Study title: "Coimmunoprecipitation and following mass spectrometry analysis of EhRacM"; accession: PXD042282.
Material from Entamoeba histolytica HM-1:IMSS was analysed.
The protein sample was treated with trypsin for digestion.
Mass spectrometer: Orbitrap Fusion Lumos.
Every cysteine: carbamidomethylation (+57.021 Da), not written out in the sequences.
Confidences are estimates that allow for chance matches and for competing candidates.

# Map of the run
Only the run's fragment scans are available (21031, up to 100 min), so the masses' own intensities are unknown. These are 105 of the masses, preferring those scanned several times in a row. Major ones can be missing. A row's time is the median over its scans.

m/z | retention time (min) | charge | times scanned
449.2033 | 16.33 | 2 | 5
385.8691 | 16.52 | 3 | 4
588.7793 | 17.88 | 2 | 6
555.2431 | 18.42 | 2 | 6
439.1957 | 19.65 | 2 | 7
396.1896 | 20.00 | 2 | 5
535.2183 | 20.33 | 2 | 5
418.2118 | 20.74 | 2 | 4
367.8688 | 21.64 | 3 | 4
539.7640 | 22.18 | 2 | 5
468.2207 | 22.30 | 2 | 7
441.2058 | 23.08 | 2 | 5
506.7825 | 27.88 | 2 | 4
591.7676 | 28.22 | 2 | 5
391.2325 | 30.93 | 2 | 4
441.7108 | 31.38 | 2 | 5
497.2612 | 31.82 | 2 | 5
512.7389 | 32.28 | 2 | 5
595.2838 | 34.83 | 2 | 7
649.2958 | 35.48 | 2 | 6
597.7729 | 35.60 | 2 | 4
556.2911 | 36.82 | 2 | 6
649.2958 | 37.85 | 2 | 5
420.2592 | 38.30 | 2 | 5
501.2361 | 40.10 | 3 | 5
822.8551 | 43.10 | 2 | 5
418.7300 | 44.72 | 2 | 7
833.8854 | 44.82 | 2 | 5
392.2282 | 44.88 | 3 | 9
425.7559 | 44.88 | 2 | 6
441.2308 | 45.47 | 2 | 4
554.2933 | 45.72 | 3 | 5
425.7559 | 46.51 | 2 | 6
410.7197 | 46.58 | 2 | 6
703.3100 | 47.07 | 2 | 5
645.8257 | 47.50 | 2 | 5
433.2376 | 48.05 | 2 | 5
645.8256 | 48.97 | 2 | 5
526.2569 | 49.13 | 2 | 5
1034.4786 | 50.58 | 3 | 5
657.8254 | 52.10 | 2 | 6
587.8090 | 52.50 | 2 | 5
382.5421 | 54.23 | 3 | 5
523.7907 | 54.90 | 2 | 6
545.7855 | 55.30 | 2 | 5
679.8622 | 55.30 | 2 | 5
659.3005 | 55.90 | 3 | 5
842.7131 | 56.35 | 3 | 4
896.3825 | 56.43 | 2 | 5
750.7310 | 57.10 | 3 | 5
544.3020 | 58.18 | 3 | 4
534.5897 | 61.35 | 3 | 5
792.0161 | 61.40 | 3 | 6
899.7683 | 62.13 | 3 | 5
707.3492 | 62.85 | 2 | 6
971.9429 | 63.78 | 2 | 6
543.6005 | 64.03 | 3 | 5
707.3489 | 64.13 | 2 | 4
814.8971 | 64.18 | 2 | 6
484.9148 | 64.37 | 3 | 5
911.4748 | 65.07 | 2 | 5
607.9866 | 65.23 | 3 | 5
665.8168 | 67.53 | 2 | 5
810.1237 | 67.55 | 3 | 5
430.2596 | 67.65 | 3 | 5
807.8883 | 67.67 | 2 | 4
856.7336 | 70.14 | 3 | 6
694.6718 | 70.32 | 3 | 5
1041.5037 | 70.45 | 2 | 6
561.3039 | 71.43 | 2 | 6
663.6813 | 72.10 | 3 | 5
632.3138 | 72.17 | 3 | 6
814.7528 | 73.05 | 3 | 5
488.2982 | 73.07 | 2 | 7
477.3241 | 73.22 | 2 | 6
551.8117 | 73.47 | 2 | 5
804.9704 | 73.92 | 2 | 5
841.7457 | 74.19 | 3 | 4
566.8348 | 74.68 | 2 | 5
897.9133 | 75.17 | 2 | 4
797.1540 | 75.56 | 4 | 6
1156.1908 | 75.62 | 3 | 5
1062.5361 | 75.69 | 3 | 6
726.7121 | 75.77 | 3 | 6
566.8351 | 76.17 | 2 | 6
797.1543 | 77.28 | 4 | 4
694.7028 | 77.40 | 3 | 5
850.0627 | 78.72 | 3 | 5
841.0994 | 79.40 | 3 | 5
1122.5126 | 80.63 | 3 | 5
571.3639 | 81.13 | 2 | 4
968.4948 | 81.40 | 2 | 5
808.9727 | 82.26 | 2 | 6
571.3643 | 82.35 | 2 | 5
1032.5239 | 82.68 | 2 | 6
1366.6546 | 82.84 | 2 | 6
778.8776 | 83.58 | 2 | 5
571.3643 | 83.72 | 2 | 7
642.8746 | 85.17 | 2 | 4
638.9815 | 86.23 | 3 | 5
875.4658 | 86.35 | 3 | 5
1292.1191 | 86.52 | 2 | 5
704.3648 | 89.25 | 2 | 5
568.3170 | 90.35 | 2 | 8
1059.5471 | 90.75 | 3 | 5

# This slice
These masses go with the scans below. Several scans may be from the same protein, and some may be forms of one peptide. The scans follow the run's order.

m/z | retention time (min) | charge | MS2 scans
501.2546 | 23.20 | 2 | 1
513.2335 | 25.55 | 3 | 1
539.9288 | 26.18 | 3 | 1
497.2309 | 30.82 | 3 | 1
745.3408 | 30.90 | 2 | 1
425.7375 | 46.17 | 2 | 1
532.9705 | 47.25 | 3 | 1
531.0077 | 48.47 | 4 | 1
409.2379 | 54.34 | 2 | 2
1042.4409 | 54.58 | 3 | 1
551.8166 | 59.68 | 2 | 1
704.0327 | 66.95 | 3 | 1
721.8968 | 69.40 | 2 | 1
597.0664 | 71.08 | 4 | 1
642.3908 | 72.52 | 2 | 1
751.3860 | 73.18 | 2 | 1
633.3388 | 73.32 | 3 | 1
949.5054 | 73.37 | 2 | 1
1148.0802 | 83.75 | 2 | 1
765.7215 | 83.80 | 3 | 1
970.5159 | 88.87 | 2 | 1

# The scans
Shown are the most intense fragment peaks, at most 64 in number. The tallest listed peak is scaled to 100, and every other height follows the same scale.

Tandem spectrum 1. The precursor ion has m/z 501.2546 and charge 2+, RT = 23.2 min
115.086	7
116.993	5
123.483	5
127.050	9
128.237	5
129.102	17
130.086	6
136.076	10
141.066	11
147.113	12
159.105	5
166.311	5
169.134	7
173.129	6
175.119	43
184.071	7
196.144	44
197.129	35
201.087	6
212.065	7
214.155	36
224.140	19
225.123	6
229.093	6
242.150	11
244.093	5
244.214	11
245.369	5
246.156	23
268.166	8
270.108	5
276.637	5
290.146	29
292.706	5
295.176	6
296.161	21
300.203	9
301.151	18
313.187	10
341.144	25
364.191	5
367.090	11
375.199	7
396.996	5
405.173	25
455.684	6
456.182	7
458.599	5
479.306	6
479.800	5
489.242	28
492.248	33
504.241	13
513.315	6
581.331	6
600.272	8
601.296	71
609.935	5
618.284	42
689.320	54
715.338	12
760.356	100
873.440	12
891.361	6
Suggested sequence: QLAAENEAR (very strong, 99%)
Fragment ions: 175.119 is y1; 201.087 is int AE; 214.155 is a2; 224.140 is b2-H2O; 225.123 is b2-NH3; 242.150 is b2; 244.093 is int EN; 246.156 is y2; 295.176 is b3-H2O; 296.161 is b3-NH3; 313.187 is b3; 375.199 is y3; 489.242 is y4; 492.248 is precursor-H2O^2; 600.272 is y5-H2O; 618.284 is y5; 689.320 is y6; 760.356 is y7; 873.440 is y8

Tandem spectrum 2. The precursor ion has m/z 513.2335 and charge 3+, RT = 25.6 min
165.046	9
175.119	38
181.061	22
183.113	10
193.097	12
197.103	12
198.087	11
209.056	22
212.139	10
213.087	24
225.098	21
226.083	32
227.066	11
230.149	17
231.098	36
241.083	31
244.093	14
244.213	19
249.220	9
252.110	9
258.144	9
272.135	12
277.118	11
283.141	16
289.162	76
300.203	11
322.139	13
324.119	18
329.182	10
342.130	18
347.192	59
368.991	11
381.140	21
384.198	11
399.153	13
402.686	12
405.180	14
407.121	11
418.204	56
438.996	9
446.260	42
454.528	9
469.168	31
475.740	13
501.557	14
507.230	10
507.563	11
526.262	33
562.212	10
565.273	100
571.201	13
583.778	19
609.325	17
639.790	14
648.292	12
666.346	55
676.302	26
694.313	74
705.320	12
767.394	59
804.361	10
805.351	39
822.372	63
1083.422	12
Suggested sequence: QNEDTKQEFENR (very strong, 99%)
Fragment ions: 175.119 is y1; 212.139 is int TK-H2O; 225.098 is b2-H2O; 226.083 is b2-NH3; 230.149 is int TK; 244.093 is int NE; 272.135 is y2-NH3; 277.118 is int EF; 283.141 is y4^2; 289.162 is y2; 402.686 is y6-H2O^2; 405.180 is int QEF; 418.204 is y3; 469.168 is b4-H2O; 475.740 is y7^2; 507.230 is precursor-H2O^3; 507.563 is precursor-NH3^3; 526.262 is y8^2; 565.273 is y4; 571.201 is b5-NH3; 583.778 is y9^2; 639.790 is y10-NH3^2; 648.292 is y10^2; 676.302 is y5-H2O; 694.313 is y5; 705.320 is y11^2; 804.361 is y6-H2O; 805.351 is y6-NH3; 822.372 is y6

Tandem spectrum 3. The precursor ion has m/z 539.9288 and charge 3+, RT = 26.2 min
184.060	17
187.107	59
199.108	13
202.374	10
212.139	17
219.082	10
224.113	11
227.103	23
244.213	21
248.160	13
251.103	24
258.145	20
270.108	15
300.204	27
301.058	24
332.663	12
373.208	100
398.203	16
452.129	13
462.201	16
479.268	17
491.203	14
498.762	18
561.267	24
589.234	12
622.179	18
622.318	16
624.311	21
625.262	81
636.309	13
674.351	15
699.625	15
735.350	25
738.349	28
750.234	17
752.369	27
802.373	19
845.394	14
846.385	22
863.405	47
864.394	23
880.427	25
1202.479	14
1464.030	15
Suggested sequence: KM[+15.9949]ADYLQQNHPEK (very strong, 99%)
Fragment ions: 187.107 is y3^2; 199.108 is int PE-CO; 212.139 is b2-CH4SO; 219.082 is int M[+15.9949]A; 227.103 is int PE; 258.145 is y2-H2O; 373.208 is y3; 398.203 is b4-CH4SO; 462.201 is b4; 561.267 is b5-CH4SO; 624.311 is y5; 625.262 is b5; 636.309 is y10^2; 674.351 is b6-CH4SO; 738.349 is b6; 752.369 is y6; 863.405 is y7-NH3; 880.427 is y7

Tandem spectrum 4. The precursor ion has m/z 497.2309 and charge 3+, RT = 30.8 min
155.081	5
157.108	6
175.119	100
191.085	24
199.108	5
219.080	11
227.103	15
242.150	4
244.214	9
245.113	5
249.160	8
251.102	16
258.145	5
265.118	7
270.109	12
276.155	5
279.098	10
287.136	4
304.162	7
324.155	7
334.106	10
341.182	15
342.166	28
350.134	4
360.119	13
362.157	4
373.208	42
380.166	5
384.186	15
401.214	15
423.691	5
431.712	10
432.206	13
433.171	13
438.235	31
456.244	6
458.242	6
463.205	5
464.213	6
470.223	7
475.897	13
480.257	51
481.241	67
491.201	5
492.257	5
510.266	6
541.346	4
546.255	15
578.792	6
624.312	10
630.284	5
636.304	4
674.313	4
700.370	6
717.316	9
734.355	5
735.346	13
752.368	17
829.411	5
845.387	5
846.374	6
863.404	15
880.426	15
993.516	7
Relative to scan 3, this peptide measures about 128.09 Da lighter. Shared peaks include that scan's y3, y5, y6, y7 and y10^2. Shifted by that mass: scan 3's b4 to 334.106 (b3 here).
Suggested sequence: M[+15.9949]ADYLQQNHPEK (very strong, 99%)
Fragment ions: 155.081 is b2-CH4SO; 191.085 is a2; 219.080 is b2; 258.145 is y2-H2O; 270.109 is b3-CH4SO; 276.155 is y2; 334.106 is b3; 350.134 is int ADY; 373.208 is y3; 380.166 is int QNH; 431.712 is y7-H2O^2; 432.206 is y7-NH3^2; 433.171 is b4-CH4SO; 475.897 is precursor-CH4SO^3; 492.257 is y4-H2O; 510.266 is y4; 546.255 is b5-CH4SO; 578.792 is y9^2; 624.312 is y5; 636.304 is y10^2; 674.313 is b6-CH4SO; 734.355 is y6-H2O; 735.346 is y6-NH3; 752.368 is y6; 863.404 is y7-NH3; 880.426 is y7; 993.516 is y8

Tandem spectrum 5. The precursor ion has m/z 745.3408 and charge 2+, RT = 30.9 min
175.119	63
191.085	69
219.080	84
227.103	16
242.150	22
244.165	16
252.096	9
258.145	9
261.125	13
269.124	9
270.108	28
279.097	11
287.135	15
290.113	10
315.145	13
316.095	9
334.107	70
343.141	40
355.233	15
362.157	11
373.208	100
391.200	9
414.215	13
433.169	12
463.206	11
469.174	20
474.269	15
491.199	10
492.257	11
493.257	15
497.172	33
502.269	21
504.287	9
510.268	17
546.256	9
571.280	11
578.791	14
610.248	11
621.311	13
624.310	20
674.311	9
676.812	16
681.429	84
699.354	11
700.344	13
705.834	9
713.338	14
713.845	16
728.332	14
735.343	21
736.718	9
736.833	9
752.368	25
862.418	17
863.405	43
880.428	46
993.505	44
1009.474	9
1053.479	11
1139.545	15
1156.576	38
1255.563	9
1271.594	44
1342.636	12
Same neutral mass as scan 4, at another charge and at about the same time. Recurring here: that scan's b3, y3, y4, y5, y6, y7, y8 and y9^2.
Suggested sequence: M[+15.9949]ADYLQQNHPEK (very strong, 99%)
Fragment ions: 191.085 is a2; 219.080 is b2; 227.103 is int PE; 242.150 is int LQ; 258.145 is y2-H2O; 270.108 is b3-CH4SO; 279.097 is int DY; 316.095 is b3-H2O; 334.107 is b3; 373.208 is y3; 433.169 is b4-CH4SO; 469.174 is a4; 492.257 is y4-H2O; 497.172 is b4; 510.268 is y4; 546.256 is b5-CH4SO; 578.791 is y9^2; 610.248 is b5; 624.310 is y5; 674.311 is b6-CH4SO; 713.338 is precursor-CH4SO^2; 713.845 is precursor-CH4SO^2 isotope; 735.343 is y6-NH3; 736.833 is precursor-NH3^2; 752.368 is y6; 862.418 is y7-H2O; 863.405 is y7-NH3; 880.428 is y7; 993.505 is y8; 1053.479 is b9-CH4SO; 1139.545 is y9-NH3; 1156.576 is y9; 1271.594 is y10; 1342.636 is y11

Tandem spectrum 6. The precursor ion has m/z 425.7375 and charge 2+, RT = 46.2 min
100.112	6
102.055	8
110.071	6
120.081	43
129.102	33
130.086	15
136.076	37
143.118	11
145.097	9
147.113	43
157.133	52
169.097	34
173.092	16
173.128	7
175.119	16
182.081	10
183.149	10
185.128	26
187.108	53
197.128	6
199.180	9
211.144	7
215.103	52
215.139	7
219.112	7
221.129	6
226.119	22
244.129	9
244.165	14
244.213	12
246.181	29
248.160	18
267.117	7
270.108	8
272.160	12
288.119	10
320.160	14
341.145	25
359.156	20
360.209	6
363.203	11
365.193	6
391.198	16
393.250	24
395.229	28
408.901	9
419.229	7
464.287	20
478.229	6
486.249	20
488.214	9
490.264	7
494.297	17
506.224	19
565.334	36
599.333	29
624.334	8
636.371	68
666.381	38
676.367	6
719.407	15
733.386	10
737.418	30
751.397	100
Suggested sequence: VDATAFVK (very strong, 99%)
Fragment ions: 120.081 is immonium F; 129.102 is y1-H2O; 130.086 is y1-NH3; 147.113 is y1; 187.108 is a2; 215.103 is b2; 226.119 is int ATA-H2O; 244.129 is int ATA; 246.181 is y2; 270.108 is int DAT-H2O; 288.119 is int DAT; 320.160 is int TAF; 359.156 is int DATA; 391.198 is int ATAF; 393.250 is y3; 419.229 is int TAFV; 464.287 is y4; 565.334 is y5; 636.371 is y6; 733.386 is y7-H2O; 751.397 is y7
Probably mixed in: LATAVFTK/2 at m/z 425.76, with 185.128 is b2; 248.160 is y2; 395.229 is y3; 494.297 is y4; 666.381 is y6; 737.418 is y7

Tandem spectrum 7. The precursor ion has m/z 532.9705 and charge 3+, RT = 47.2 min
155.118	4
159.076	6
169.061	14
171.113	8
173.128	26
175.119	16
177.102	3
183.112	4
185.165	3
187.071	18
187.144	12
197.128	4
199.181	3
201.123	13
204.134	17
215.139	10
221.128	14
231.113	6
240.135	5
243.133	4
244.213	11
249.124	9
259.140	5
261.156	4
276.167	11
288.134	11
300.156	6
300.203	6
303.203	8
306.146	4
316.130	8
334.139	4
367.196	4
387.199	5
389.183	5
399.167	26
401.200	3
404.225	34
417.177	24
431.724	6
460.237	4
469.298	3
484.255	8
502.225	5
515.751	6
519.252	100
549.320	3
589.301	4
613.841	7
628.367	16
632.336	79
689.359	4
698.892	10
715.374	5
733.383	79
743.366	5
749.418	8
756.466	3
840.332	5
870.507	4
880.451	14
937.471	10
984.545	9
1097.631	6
Suggested sequence: VTGIELNNKPVEVGK (very strong, 99%)
Fragment ions: 173.128 is a2; 183.112 is b2-H2O; 201.123 is b2; 204.134 is y2; 240.135 is b3-H2O; 303.203 is y3; 549.320 is y10^2; 613.841 is y11^2; 628.367 is y6; 698.892 is y13^2; 749.418 is y14^2; 756.466 is y7; 870.507 is y8; 984.545 is y9; 1097.631 is y10
Probably mixed in: EGFTLDQTR/2 at m/z 533.76, with 175.119 is y1; 187.071 is b2; 276.167 is y2; 334.139 is b3; 404.225 is y3; 519.252 is y4; 632.336 is y5; 733.383 is y6; 880.451 is y7; 937.471 is y8

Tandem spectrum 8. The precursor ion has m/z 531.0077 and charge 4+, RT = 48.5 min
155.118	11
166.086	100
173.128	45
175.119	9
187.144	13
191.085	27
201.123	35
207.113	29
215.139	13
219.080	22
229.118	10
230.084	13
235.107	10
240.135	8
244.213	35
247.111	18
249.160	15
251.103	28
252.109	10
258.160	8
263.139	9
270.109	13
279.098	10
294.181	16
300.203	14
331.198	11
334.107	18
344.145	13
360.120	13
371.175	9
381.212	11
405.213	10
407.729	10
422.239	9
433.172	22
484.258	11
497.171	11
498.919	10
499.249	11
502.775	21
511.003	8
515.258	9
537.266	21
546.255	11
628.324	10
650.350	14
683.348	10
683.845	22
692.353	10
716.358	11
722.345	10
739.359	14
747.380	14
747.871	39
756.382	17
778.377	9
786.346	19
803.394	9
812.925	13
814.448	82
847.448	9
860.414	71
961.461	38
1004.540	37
Against scan 4, the neutral mass is about 631.33 Da heavier. Recurring here: that scan's b2 and b3. Moved by the same mass: scan 4's y3 to 1004.540 (y8 here).
Suggested sequence: M[+15.9949]ADYLQQNHPEKLDQFK (very strong, 99%)
Fragment ions: 191.085 is a2; 219.080 is b2; 270.109 is b3-CH4SO; 294.181 is y2; 334.107 is b3; 405.213 is y3-NH3; 422.239 is y3; 433.172 is b4-CH4SO; 497.171 is b4; 502.775 is y8^2; 537.266 is y4; 546.255 is b5-CH4SO; 628.324 is y10^2; 650.350 is y5; 683.348 is y11-H2O^2; 683.845 is y11-NH3^2; 692.353 is y11^2; 747.380 is y12-H2O^2; 747.871 is y12-NH3^2; 756.382 is y12^2; 812.925 is y13^2; 1004.540 is y8

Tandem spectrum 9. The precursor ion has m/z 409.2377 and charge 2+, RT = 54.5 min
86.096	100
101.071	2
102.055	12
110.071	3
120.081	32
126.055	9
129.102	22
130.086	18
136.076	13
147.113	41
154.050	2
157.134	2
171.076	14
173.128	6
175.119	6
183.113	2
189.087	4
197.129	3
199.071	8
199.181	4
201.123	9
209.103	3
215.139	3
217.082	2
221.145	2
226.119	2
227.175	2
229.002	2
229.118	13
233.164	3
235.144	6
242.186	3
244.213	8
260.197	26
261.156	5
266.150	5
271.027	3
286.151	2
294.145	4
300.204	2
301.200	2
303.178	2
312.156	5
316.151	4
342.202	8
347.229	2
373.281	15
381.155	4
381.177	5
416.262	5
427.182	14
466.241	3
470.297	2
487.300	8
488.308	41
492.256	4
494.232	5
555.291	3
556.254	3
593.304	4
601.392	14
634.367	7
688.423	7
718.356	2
Suggested sequence: ESLDIIK (weak, 45%) / ESLDLLK (weak, 45%)
Fragment ions (first sequence): 86.096 is immonium L/I; 102.055 is a1; 129.102 is y1-H2O; 130.086 is y1-NH3; 147.113 is y1; 173.128 is int SL-CO; 183.113 is int SL-H2O; 189.087 is a2; 199.071 is b2-H2O; 199.181 is int II-CO; 201.123 is int SL; 217.082 is b2; 227.175 is int II; 229.118 is int LD; 242.186 is y2-H2O; 260.197 is y2; 301.200 is y5^2; 312.156 is b3-H2O; 316.151 is int SLD; 342.202 is int LDI; 373.281 is y3; 427.182 is b4-H2O; 470.297 is y4-H2O; 488.308 is y4; 601.392 is y5; 688.423 is y6

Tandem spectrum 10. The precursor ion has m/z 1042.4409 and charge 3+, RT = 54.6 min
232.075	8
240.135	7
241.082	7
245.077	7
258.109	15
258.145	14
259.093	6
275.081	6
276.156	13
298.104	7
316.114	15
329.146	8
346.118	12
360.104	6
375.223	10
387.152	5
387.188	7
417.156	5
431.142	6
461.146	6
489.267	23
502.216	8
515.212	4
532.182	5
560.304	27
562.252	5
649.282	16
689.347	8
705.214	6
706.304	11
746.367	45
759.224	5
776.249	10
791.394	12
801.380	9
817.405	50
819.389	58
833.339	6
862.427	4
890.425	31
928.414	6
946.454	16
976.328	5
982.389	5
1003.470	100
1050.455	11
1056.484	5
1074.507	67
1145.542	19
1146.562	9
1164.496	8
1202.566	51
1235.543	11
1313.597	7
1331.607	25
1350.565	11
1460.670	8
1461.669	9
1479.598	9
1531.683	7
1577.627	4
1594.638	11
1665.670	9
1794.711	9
Suggested sequence: KEEDFGIACNADEDAEEGAAGEAGEANVEK (very strong, 99%)
Fragment ions: 232.075 is int AC; 240.135 is b2-H2O; 241.082 is int EE-H2O; 245.077 is int ED; 258.109 is int EGA; 258.145 is b2; 259.093 is int EE; 275.081 is int CN; 276.156 is y2; 298.104 is int ADE-H2O; 316.114 is int ADE; 329.146 is int EGAA; 346.118 is int ACN; 360.104 is int DED; 375.223 is y3; 387.152 is int AEEG; 387.188 is b3; 417.156 is int ACNA; 431.142 is int ADED; 461.146 is int CNAD; 489.267 is y4; 502.216 is b4; 560.304 is y5; 649.282 is b5; 689.347 is y6; 706.304 is b6; 746.367 is y7; 791.394 is a7; 801.380 is b7-H2O; 817.405 is y8; 819.389 is b7; 833.339 is b15^2; 862.427 is a8; 890.425 is b8; 946.454 is y9; 1003.470 is y10; 1050.455 is b9; 1074.507 is y11; 1145.542 is y12; 1164.496 is b10; 1202.566 is y13; 1235.543 is b11; 1313.597 is y14-H2O; 1331.607 is y14; 1350.565 is b12; 1479.598 is b13; 1531.683 is y16; 1594.638 is b14; 1665.670 is b15; 1794.711 is b16

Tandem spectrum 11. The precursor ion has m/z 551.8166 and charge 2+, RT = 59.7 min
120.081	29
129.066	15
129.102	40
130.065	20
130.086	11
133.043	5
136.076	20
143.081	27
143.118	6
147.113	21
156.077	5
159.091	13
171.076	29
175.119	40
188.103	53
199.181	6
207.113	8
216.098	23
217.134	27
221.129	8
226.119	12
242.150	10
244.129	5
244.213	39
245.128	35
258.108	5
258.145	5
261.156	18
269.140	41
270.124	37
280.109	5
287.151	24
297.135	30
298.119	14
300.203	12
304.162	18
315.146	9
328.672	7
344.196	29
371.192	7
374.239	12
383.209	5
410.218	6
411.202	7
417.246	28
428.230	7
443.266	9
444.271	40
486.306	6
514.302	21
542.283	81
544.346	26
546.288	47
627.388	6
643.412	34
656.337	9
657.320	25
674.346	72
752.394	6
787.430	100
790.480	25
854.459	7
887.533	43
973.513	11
Suggested sequence: NTPFVVALNK (very strong, 99%)
Fragment ions: 120.081 is immonium F; 129.102 is y1-H2O; 130.086 is y1-NH3; 147.113 is y1; 188.103 is a2; 216.098 is b2; 244.129 is y2-NH3; 261.156 is y2; 344.196 is int PFV; 374.239 is y3; 443.266 is int PFVV; 444.271 is y8^2; 514.302 is int PFVVA; 544.346 is y5; 627.388 is int PFVVAL; 643.412 is y6; 790.480 is y7; 887.533 is y8
Probably mixed in: QWLQEIER/2 at m/z 551.29, with 175.119 is y1; 304.162 is y2; 315.146 is b2; 417.246 is y3; 428.230 is b3; 546.288 is y4; 674.346 is y5; 787.430 is y6; 973.513 is y7

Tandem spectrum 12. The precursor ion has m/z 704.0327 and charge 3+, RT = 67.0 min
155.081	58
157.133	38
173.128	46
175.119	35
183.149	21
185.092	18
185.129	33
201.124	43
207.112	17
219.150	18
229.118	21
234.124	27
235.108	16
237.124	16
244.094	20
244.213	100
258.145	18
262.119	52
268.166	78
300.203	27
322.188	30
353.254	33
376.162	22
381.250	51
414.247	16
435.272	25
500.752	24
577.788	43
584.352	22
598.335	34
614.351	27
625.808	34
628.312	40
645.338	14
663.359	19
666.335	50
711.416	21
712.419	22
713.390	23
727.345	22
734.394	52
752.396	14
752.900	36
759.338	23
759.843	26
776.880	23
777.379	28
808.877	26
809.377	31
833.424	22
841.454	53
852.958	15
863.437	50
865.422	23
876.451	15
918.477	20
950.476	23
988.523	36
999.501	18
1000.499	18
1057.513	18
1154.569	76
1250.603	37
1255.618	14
Suggested sequence: IPGLLVM[+15.9949]DTPGHEAFNNLR (very strong, 99%)
Fragment ions: 175.119 is y1; 183.149 is a2; 268.166 is b3; 353.254 is a4; 376.162 is int FNN; 381.250 is b4; 500.752 is y8^2; 577.788 is y10^2; 628.312 is y11^2; 663.359 is y5; 666.335 is y18^3; 727.345 is y13-CH4SO^2; 734.394 is y6; 759.338 is y13^2; 759.843 is y13^2 isotope; 776.880 is y14-CH4SO^2; 777.379 is y14-CH4SO^2 isotope; 808.877 is y14^2; 809.377 is y14^2 isotope; 833.424 is y15-CH4SO^2; 863.437 is y7; 865.422 is y15^2; 918.477 is y17-CH4SO^2; 950.476 is y17^2; 1000.499 is y8; 1057.513 is y9; 1154.569 is y10; 1255.618 is y11

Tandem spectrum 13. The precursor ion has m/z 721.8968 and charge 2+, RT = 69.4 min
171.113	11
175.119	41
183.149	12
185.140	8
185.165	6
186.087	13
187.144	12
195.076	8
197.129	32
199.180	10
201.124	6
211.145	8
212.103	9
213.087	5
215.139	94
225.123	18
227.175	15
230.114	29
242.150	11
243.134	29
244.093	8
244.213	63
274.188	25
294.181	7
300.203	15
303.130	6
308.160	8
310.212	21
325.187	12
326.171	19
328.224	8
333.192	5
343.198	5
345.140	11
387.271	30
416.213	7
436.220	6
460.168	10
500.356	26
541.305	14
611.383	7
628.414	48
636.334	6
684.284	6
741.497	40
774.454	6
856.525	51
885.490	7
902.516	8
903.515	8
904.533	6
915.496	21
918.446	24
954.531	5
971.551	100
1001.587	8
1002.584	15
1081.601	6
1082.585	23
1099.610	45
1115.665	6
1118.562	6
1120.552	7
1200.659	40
Suggested sequence: ELTQDDIQLLVR (very strong, 99%)
Fragment ions: 175.119 is y1; 199.180 is int LL-CO; 212.103 is int TQ-H2O; 215.139 is a2; 225.123 is b2-H2O; 227.175 is int LL; 230.114 is int TQ; 242.150 is int IQ; 243.134 is b2; 244.093 is int QD; 274.188 is y2; 325.187 is int LTQ-H2O; 326.171 is b3-H2O; 343.198 is int LTQ; 345.140 is int TQD; 387.271 is y3; 460.168 is int TQDD; 500.356 is y4; 541.305 is y9-H2O^2; 611.383 is y5-NH3; 628.414 is y5; 684.284 is b6-H2O; 741.497 is y6; 856.525 is y7; 954.531 is y8-NH3; 971.551 is y8; 1081.601 is y9-H2O; 1082.585 is y9-NH3; 1099.610 is y9; 1200.659 is y10

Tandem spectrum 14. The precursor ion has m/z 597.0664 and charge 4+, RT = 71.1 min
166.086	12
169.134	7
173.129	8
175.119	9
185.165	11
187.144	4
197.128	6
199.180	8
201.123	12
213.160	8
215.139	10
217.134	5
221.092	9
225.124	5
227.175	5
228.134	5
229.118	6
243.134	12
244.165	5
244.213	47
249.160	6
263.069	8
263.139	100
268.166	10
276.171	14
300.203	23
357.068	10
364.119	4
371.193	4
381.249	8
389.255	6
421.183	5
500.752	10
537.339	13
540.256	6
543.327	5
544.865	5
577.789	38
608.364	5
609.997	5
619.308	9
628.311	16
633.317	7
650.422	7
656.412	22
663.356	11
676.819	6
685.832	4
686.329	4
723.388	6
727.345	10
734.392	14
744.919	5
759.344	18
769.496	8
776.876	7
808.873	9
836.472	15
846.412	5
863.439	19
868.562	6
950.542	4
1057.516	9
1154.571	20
Against scan 12, this peptide measures about 275.16 Da heavier. The peaks in common include that scan's y7, y8^2, y9, y10, y10^2, y11^2, y13^2 and y14^2. Moved by the same mass: scan 12's b3 to 543.327 (b5 here), b4 to 656.412 (b6 here).
Suggested sequence: FKIPGLLVM[+15.9949]DTPGHEAFNNLR (very strong, 99%)
Fragment ions: 175.119 is y1; 268.166 is int IPG; 276.171 is b2; 364.119 is int M[+15.9949]DT; 381.249 is int IPGL; 389.255 is b3; 421.183 is int PGHE; 500.752 is y8^2; 543.327 is b5; 577.789 is y10^2; 619.308 is y11-H2O^2; 628.311 is y11^2; 656.412 is b6; 663.356 is y5; 676.819 is y12-H2O^2; 685.832 is y12^2; 686.329 is y12^2 isotope; 727.345 is y13-CH4SO^2; 734.392 is y6; 759.344 is y13^2; 769.496 is b7; 776.876 is y14-CH4SO^2; 808.873 is y14^2; 846.412 is y7-NH3; 863.439 is y7; 868.562 is b8; 1057.516 is y9; 1154.571 is y10

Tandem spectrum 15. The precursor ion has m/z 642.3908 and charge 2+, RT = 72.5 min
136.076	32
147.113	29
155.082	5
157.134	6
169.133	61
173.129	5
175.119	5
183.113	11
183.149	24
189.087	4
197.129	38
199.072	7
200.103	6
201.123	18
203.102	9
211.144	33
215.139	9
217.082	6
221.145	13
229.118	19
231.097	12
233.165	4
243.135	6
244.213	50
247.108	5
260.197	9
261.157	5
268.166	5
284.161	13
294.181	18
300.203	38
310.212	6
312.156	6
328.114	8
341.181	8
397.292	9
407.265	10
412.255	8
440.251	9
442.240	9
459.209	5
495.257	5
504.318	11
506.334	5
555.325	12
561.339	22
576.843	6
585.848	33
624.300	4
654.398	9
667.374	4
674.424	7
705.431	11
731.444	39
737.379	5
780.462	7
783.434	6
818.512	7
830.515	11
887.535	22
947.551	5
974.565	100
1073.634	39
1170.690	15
Suggested sequence: IPVSGVGLGPIFK (very strong, 99%)
Fragment ions: 147.113 is y1; 155.082 is int GP; 169.133 is int PV-CO; 183.149 is a2; 197.129 is int PV; 211.144 is b2; 268.166 is int LGP; 284.161 is int PVS; 294.181 is y2; 310.212 is b3; 341.181 is int PVSG; 407.265 is y3; 440.251 is int PVSGV; 504.318 is y4; 561.339 is y5; 576.843 is y12-H2O^2; 585.848 is y12^2; 674.424 is y6; 705.431 is b8-H2O; 731.444 is y7; 780.462 is b9; 830.515 is y8; 887.535 is y9; 974.565 is y10; 1073.634 is y11; 1170.690 is y12

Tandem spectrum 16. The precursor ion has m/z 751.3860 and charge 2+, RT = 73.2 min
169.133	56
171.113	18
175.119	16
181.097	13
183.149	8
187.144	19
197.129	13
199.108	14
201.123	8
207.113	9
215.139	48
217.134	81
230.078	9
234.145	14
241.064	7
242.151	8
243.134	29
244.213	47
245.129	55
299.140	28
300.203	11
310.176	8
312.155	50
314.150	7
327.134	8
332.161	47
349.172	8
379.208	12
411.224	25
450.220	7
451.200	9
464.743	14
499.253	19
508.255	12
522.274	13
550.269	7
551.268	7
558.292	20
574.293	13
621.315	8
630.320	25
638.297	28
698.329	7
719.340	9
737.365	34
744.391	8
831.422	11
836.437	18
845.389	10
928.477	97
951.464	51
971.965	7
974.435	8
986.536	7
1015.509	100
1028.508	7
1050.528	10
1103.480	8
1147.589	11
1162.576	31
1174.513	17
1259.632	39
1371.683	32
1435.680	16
Suggested sequence: IEPFSPSSVFTYK (very strong, 99%)
Fragment ions: 215.139 is a2; 243.134 is b2; 310.176 is y2; 314.150 is int PFS-H2O; 332.161 is int PFS; 411.224 is y3; 464.743 is y8^2; 499.253 is y9-H2O^2; 508.255 is y9^2; 558.292 is y4; 574.293 is b5; 621.315 is y11-H2O^2; 630.320 is y11^2; 744.391 is y6; 831.422 is y7; 928.477 is y8; 1015.509 is y9; 1162.576 is y10; 1259.632 is y11
Probably mixed in: YYAEEFGFDGFR/2 at m/z 750.83, with 175.119 is y1; 327.134 is b2; 379.208 is y3; 698.329 is y6; 845.389 is y7; 974.435 is y8; 1103.480 is y9; 1174.513 is y10

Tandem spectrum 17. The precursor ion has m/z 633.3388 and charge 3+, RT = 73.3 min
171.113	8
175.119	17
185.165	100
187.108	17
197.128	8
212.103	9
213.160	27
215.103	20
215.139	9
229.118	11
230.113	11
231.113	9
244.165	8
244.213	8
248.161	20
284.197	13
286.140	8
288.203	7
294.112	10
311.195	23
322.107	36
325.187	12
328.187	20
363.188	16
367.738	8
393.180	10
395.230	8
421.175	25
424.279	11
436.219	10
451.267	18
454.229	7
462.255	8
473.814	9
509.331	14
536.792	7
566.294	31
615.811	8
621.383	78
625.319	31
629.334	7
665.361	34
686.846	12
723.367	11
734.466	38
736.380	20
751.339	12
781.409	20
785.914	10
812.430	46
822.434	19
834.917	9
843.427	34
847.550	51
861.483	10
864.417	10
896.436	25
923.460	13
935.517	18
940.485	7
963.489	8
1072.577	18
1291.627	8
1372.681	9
Suggested sequence: VIDVVDNAHLVEQAFTK (very strong, 99%)
Fragment ions: 185.165 is a2; 213.160 is b2; 248.161 is y2; 328.187 is b3; 395.230 is y3; 536.792 is y9^2; 629.334 is y11^2; 686.846 is y12^2; 723.367 is y6; 736.380 is y13^2; 785.914 is y14^2; 822.434 is y7; 834.917 is y15-NH3^2; 843.427 is y15^2; 935.517 is y8; 963.489 is b9; 1072.577 is y9; 1372.681 is y12

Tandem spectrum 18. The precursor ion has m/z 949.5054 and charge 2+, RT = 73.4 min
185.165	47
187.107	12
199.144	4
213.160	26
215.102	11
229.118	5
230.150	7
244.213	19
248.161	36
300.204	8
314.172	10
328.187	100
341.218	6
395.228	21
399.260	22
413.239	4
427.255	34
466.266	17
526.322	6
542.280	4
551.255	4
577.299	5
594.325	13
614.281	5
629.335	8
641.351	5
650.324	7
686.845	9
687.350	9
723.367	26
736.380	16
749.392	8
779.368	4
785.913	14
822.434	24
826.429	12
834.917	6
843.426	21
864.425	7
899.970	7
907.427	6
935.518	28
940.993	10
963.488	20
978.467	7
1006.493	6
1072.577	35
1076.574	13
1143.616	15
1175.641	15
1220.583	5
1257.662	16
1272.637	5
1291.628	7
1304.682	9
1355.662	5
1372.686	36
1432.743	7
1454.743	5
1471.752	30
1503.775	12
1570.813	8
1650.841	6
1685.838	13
Same neutral mass as scan 17, at another charge and at about the same time. Shared peaks include that scan's y8, y9, y11^2, y12, y12^2, y13^2, y14^2 and y15^2.
Suggested sequence: VIDVVDNAHLVEQAFTK (very strong, 99%)
Fragment ions: 185.165 is a2; 187.107 is int DV-CO; 199.144 is int VV; 213.160 is b2; 215.102 is int DV; 229.118 is int ID; 230.150 is y2-H2O; 248.161 is y2; 314.172 is int DVV; 328.187 is b3; 395.228 is y3; 399.260 is a4; 427.255 is b4; 466.266 is y4; 526.322 is b5; 577.299 is y5-NH3; 594.325 is y5; 629.335 is y11^2; 641.351 is b6; 686.845 is y12^2; 687.350 is y12^2 isotope; 723.367 is y6; 736.380 is y13^2; 785.913 is y14^2; 822.434 is y7; 826.429 is b8; 834.917 is y15-NH3^2; 843.426 is y15^2; 899.970 is y16^2; 935.518 is y8; 940.993 is precursor-NH3^2; 963.488 is b9; 1072.577 is y9; 1076.574 is b10; 1143.616 is y10; 1175.641 is b11; 1257.662 is y11; 1304.682 is b12; 1355.662 is y12-NH3; 1372.686 is y12; 1432.743 is b13; 1471.752 is y13; 1503.775 is b14; 1570.813 is y14; 1650.841 is b15; 1685.838 is y15

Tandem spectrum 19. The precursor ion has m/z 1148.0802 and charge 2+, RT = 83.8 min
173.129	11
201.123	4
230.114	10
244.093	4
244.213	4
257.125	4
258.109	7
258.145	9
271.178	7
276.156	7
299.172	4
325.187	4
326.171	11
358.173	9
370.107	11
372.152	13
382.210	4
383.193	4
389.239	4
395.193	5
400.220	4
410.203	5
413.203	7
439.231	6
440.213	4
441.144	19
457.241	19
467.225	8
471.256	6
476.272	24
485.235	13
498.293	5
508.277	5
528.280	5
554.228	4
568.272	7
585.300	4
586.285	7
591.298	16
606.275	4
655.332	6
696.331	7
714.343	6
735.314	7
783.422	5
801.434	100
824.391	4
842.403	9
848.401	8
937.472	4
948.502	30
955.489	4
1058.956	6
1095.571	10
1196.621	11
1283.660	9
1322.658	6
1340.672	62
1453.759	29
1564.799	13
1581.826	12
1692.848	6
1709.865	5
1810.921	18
Suggested sequence: GEAGGITQQIGSTFFPLDSIEK (very strong, 99%)
Fragment ions: 173.129 is int SI-CO; 201.123 is int SI; 230.114 is a3; 257.125 is int QQ; 258.109 is b3; 258.145 is y2-H2O; 276.156 is y2; 299.172 is int QIG; 326.171 is int PLD; 358.173 is int TQQ; 372.152 is b5; 389.239 is y3; 400.220 is int GITQ; 413.203 is int PLDS; 457.241 is a6; 467.225 is b6-H2O; 471.256 is int ITQQ; 476.272 is y4; 485.235 is b6; 568.272 is b7-H2O; 586.285 is b7; 591.298 is y5; 655.332 is int PLDSIE; 696.331 is b8-H2O; 714.343 is b8; 783.422 is y7-H2O; 801.434 is y7; 824.391 is b9-H2O; 842.403 is b9; 937.472 is b10-H2O; 948.502 is y8; 955.489 is b10; 1095.571 is y9; 1196.621 is y10; 1283.660 is y11; 1322.658 is y12-H2O; 1340.672 is y12; 1453.759 is y13; 1564.799 is y14-NH3; 1581.826 is y14; 1692.848 is y15-NH3; 1709.865 is y15; 1810.921 is y16

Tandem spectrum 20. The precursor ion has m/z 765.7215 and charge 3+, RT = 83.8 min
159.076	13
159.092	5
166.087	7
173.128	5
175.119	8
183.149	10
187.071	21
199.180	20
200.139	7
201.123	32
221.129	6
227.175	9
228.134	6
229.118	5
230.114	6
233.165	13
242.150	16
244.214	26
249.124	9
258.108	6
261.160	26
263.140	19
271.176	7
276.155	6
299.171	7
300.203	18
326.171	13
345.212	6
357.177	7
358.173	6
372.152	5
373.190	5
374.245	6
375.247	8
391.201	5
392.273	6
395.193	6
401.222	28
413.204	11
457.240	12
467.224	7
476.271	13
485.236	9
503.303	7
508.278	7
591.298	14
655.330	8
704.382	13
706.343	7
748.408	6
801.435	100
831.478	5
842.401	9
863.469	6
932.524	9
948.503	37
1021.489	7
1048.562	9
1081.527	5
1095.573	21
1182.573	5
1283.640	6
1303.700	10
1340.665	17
Same neutral mass as scan 19, at another charge and at about the same time. Shared peaks include that scan's y2, y4, y5, y7, y8, y9, y11 and y12.
Suggested sequence: GEAGGITQQIGSTFFPLDSIEK (very strong, 99%)
Fragment ions: 159.076 is a2; 173.128 is int SI-CO; 187.071 is b2; 201.123 is int SI; 221.129 is int TF-CO; 228.134 is int GGI; 229.118 is int LD; 230.114 is a3; 242.150 is int QI; 249.124 is int TF; 258.108 is b3; 276.155 is y2; 299.171 is int QIG; 326.171 is int PLD; 358.173 is int TQQ; 372.152 is b5; 401.222 is y7^2; 413.204 is int PLDS; 457.240 is a6; 467.224 is b6-H2O; 476.271 is y4; 485.236 is b6; 591.298 is y5; 655.330 is int PLDSIE; 704.382 is y6; 801.435 is y7; 842.401 is b9; 948.503 is y8; 1081.527 is b12-H2O; 1095.573 is y9; 1182.573 is b13-H2O; 1283.640 is y11; 1340.665 is y12

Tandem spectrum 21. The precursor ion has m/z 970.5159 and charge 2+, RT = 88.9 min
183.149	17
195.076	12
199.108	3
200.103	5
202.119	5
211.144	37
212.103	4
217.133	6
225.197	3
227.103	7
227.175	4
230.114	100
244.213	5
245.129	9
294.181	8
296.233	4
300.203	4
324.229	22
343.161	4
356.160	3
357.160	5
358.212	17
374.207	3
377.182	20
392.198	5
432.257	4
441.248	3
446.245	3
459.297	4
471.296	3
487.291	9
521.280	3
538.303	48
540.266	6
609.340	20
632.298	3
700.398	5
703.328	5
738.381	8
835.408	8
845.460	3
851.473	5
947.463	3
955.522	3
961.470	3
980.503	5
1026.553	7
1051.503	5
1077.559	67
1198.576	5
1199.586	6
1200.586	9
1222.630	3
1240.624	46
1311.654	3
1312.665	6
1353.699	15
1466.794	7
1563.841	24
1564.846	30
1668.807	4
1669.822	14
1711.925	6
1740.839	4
Suggested sequence: TQFPLIYPELEAPFFK (very strong, 99%)
Fragment ions: 183.149 is int PL-CO; 199.108 is int PE-CO; 202.119 is a2; 211.144 is int PL; 212.103 is b2-H2O; 217.133 is int FP-CO; 227.103 is int PE; 227.175 is int LI; 230.114 is b2; 245.129 is int FP; 294.181 is y2; 324.229 is int PLI; 358.212 is int FPL; 374.207 is int IYP; 377.182 is b3; 392.198 is int PFF; 441.248 is y3; 471.296 is int FPLI; 487.291 is int PLIY; 521.280 is y4-NH3; 538.303 is y4; 540.266 is int PELEA; 609.340 is y5; 700.398 is b6; 738.381 is y6; 845.460 is b7-H2O; 851.473 is y7; 980.503 is y8; 1077.559 is y9; 1240.624 is y10; 1353.699 is y11; 1466.794 is y12; 1563.841 is y13; 1564.846 is y13 isotope
Probably mixed in: QAAPCVLFFDELDSIGR/2 at m/z 969.48, with 200.103 is b2; 432.257 is y4; 1051.503 is y9; 1198.576 is y10; 1311.654 is y11

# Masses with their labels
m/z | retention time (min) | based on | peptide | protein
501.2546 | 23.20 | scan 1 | QLAAENEAR | Eukaryotic translation initiation factor 5B (C4LX06)
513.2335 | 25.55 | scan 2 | QNEDTKQEFENR | Eukaryotic translation initiation factor 5B (C4LX06)
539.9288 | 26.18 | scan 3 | KM[+15.9949]ADYLQQNHPEK | TCTP domain-containing protein (C4M051)
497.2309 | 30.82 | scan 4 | M[+15.9949]ADYLQQNHPEK | TCTP domain-containing protein (C4M051)
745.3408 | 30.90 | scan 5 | M[+15.9949]ADYLQQNHPEK | TCTP domain-containing protein (C4M051)
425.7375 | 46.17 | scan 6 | VDATAFVK | TCTP domain-containing protein (C4M051)
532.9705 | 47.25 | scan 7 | VTGIELNNKPVEVGK | Eukaryotic translation initiation factor 5B (C4LX06)
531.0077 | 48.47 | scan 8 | M[+15.9949]ADYLQQNHPEKLDQFK | TCTP domain-containing protein (C4M051)
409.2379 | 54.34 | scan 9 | ESLDIIK (I or L uncertain) | Eukaryotic translation initiation factor 5B (C4LX06)
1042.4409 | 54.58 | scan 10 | KEEDFGIACNADEDAEEGAAGEAGEANVEK | TCTP domain-containing protein (C4M051)
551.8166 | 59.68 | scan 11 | NTPFVVALNK | Eukaryotic translation initiation factor 5B (C4LX06)
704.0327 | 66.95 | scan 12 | IPGLLVM[+15.9949]DTPGHEAFNNLR | Eukaryotic translation initiation factor 5B (C4LX06)
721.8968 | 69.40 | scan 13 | ELTQDDIQLLVR | Eukaryotic translation initiation factor 5B (C4LX06)
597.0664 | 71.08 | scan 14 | FKIPGLLVM[+15.9949]DTPGHEAFNNLR | Eukaryotic translation initiation factor 5B (C4LX06)
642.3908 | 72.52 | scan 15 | IPVSGVGLGPIFK | Eukaryotic translation initiation factor 5B (C4LX06)
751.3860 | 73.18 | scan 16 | IEPFSPSSVFTYK | Eukaryotic translation initiation factor 5B (C4LX06)
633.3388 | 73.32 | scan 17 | VIDVVDNAHLVEQAFTK | TCTP domain-containing protein (C4M051)
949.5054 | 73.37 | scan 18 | VIDVVDNAHLVEQAFTK | TCTP domain-containing protein (C4M051)
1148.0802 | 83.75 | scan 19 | GEAGGITQQIGSTFFPLDSIEK | Eukaryotic translation initiation factor 5B (C4LX06)
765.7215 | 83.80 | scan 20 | GEAGGITQQIGSTFFPLDSIEK | Eukaryotic translation initiation factor 5B (C4LX06)
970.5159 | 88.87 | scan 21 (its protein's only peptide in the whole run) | TQFPLIYPELEAPFFK | Sulfotransferase (C4M426) (rests on one peptide)

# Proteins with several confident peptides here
- Scans 1, 2, 7, 9, 11, 12, 13, 14, 15, 16, 19 and 20: 11 peptides of Eukaryotic translation initiation factor 5B (EHI_127340, C4LX06). These scans cover residues 42-50, 328-349, 362-382, 417-426, 448-459, 671-683, 808-822, 831-843, 859-865 and 871-882 of its 890 residues.
- Scans 3, 4, 5, 6, 8, 10, 17 and 18: 6 peptides of TCTP domain-containing protein (EHI_021360, C4M051). These scans cover residues 37-83 and 96-121 of its 170 residues.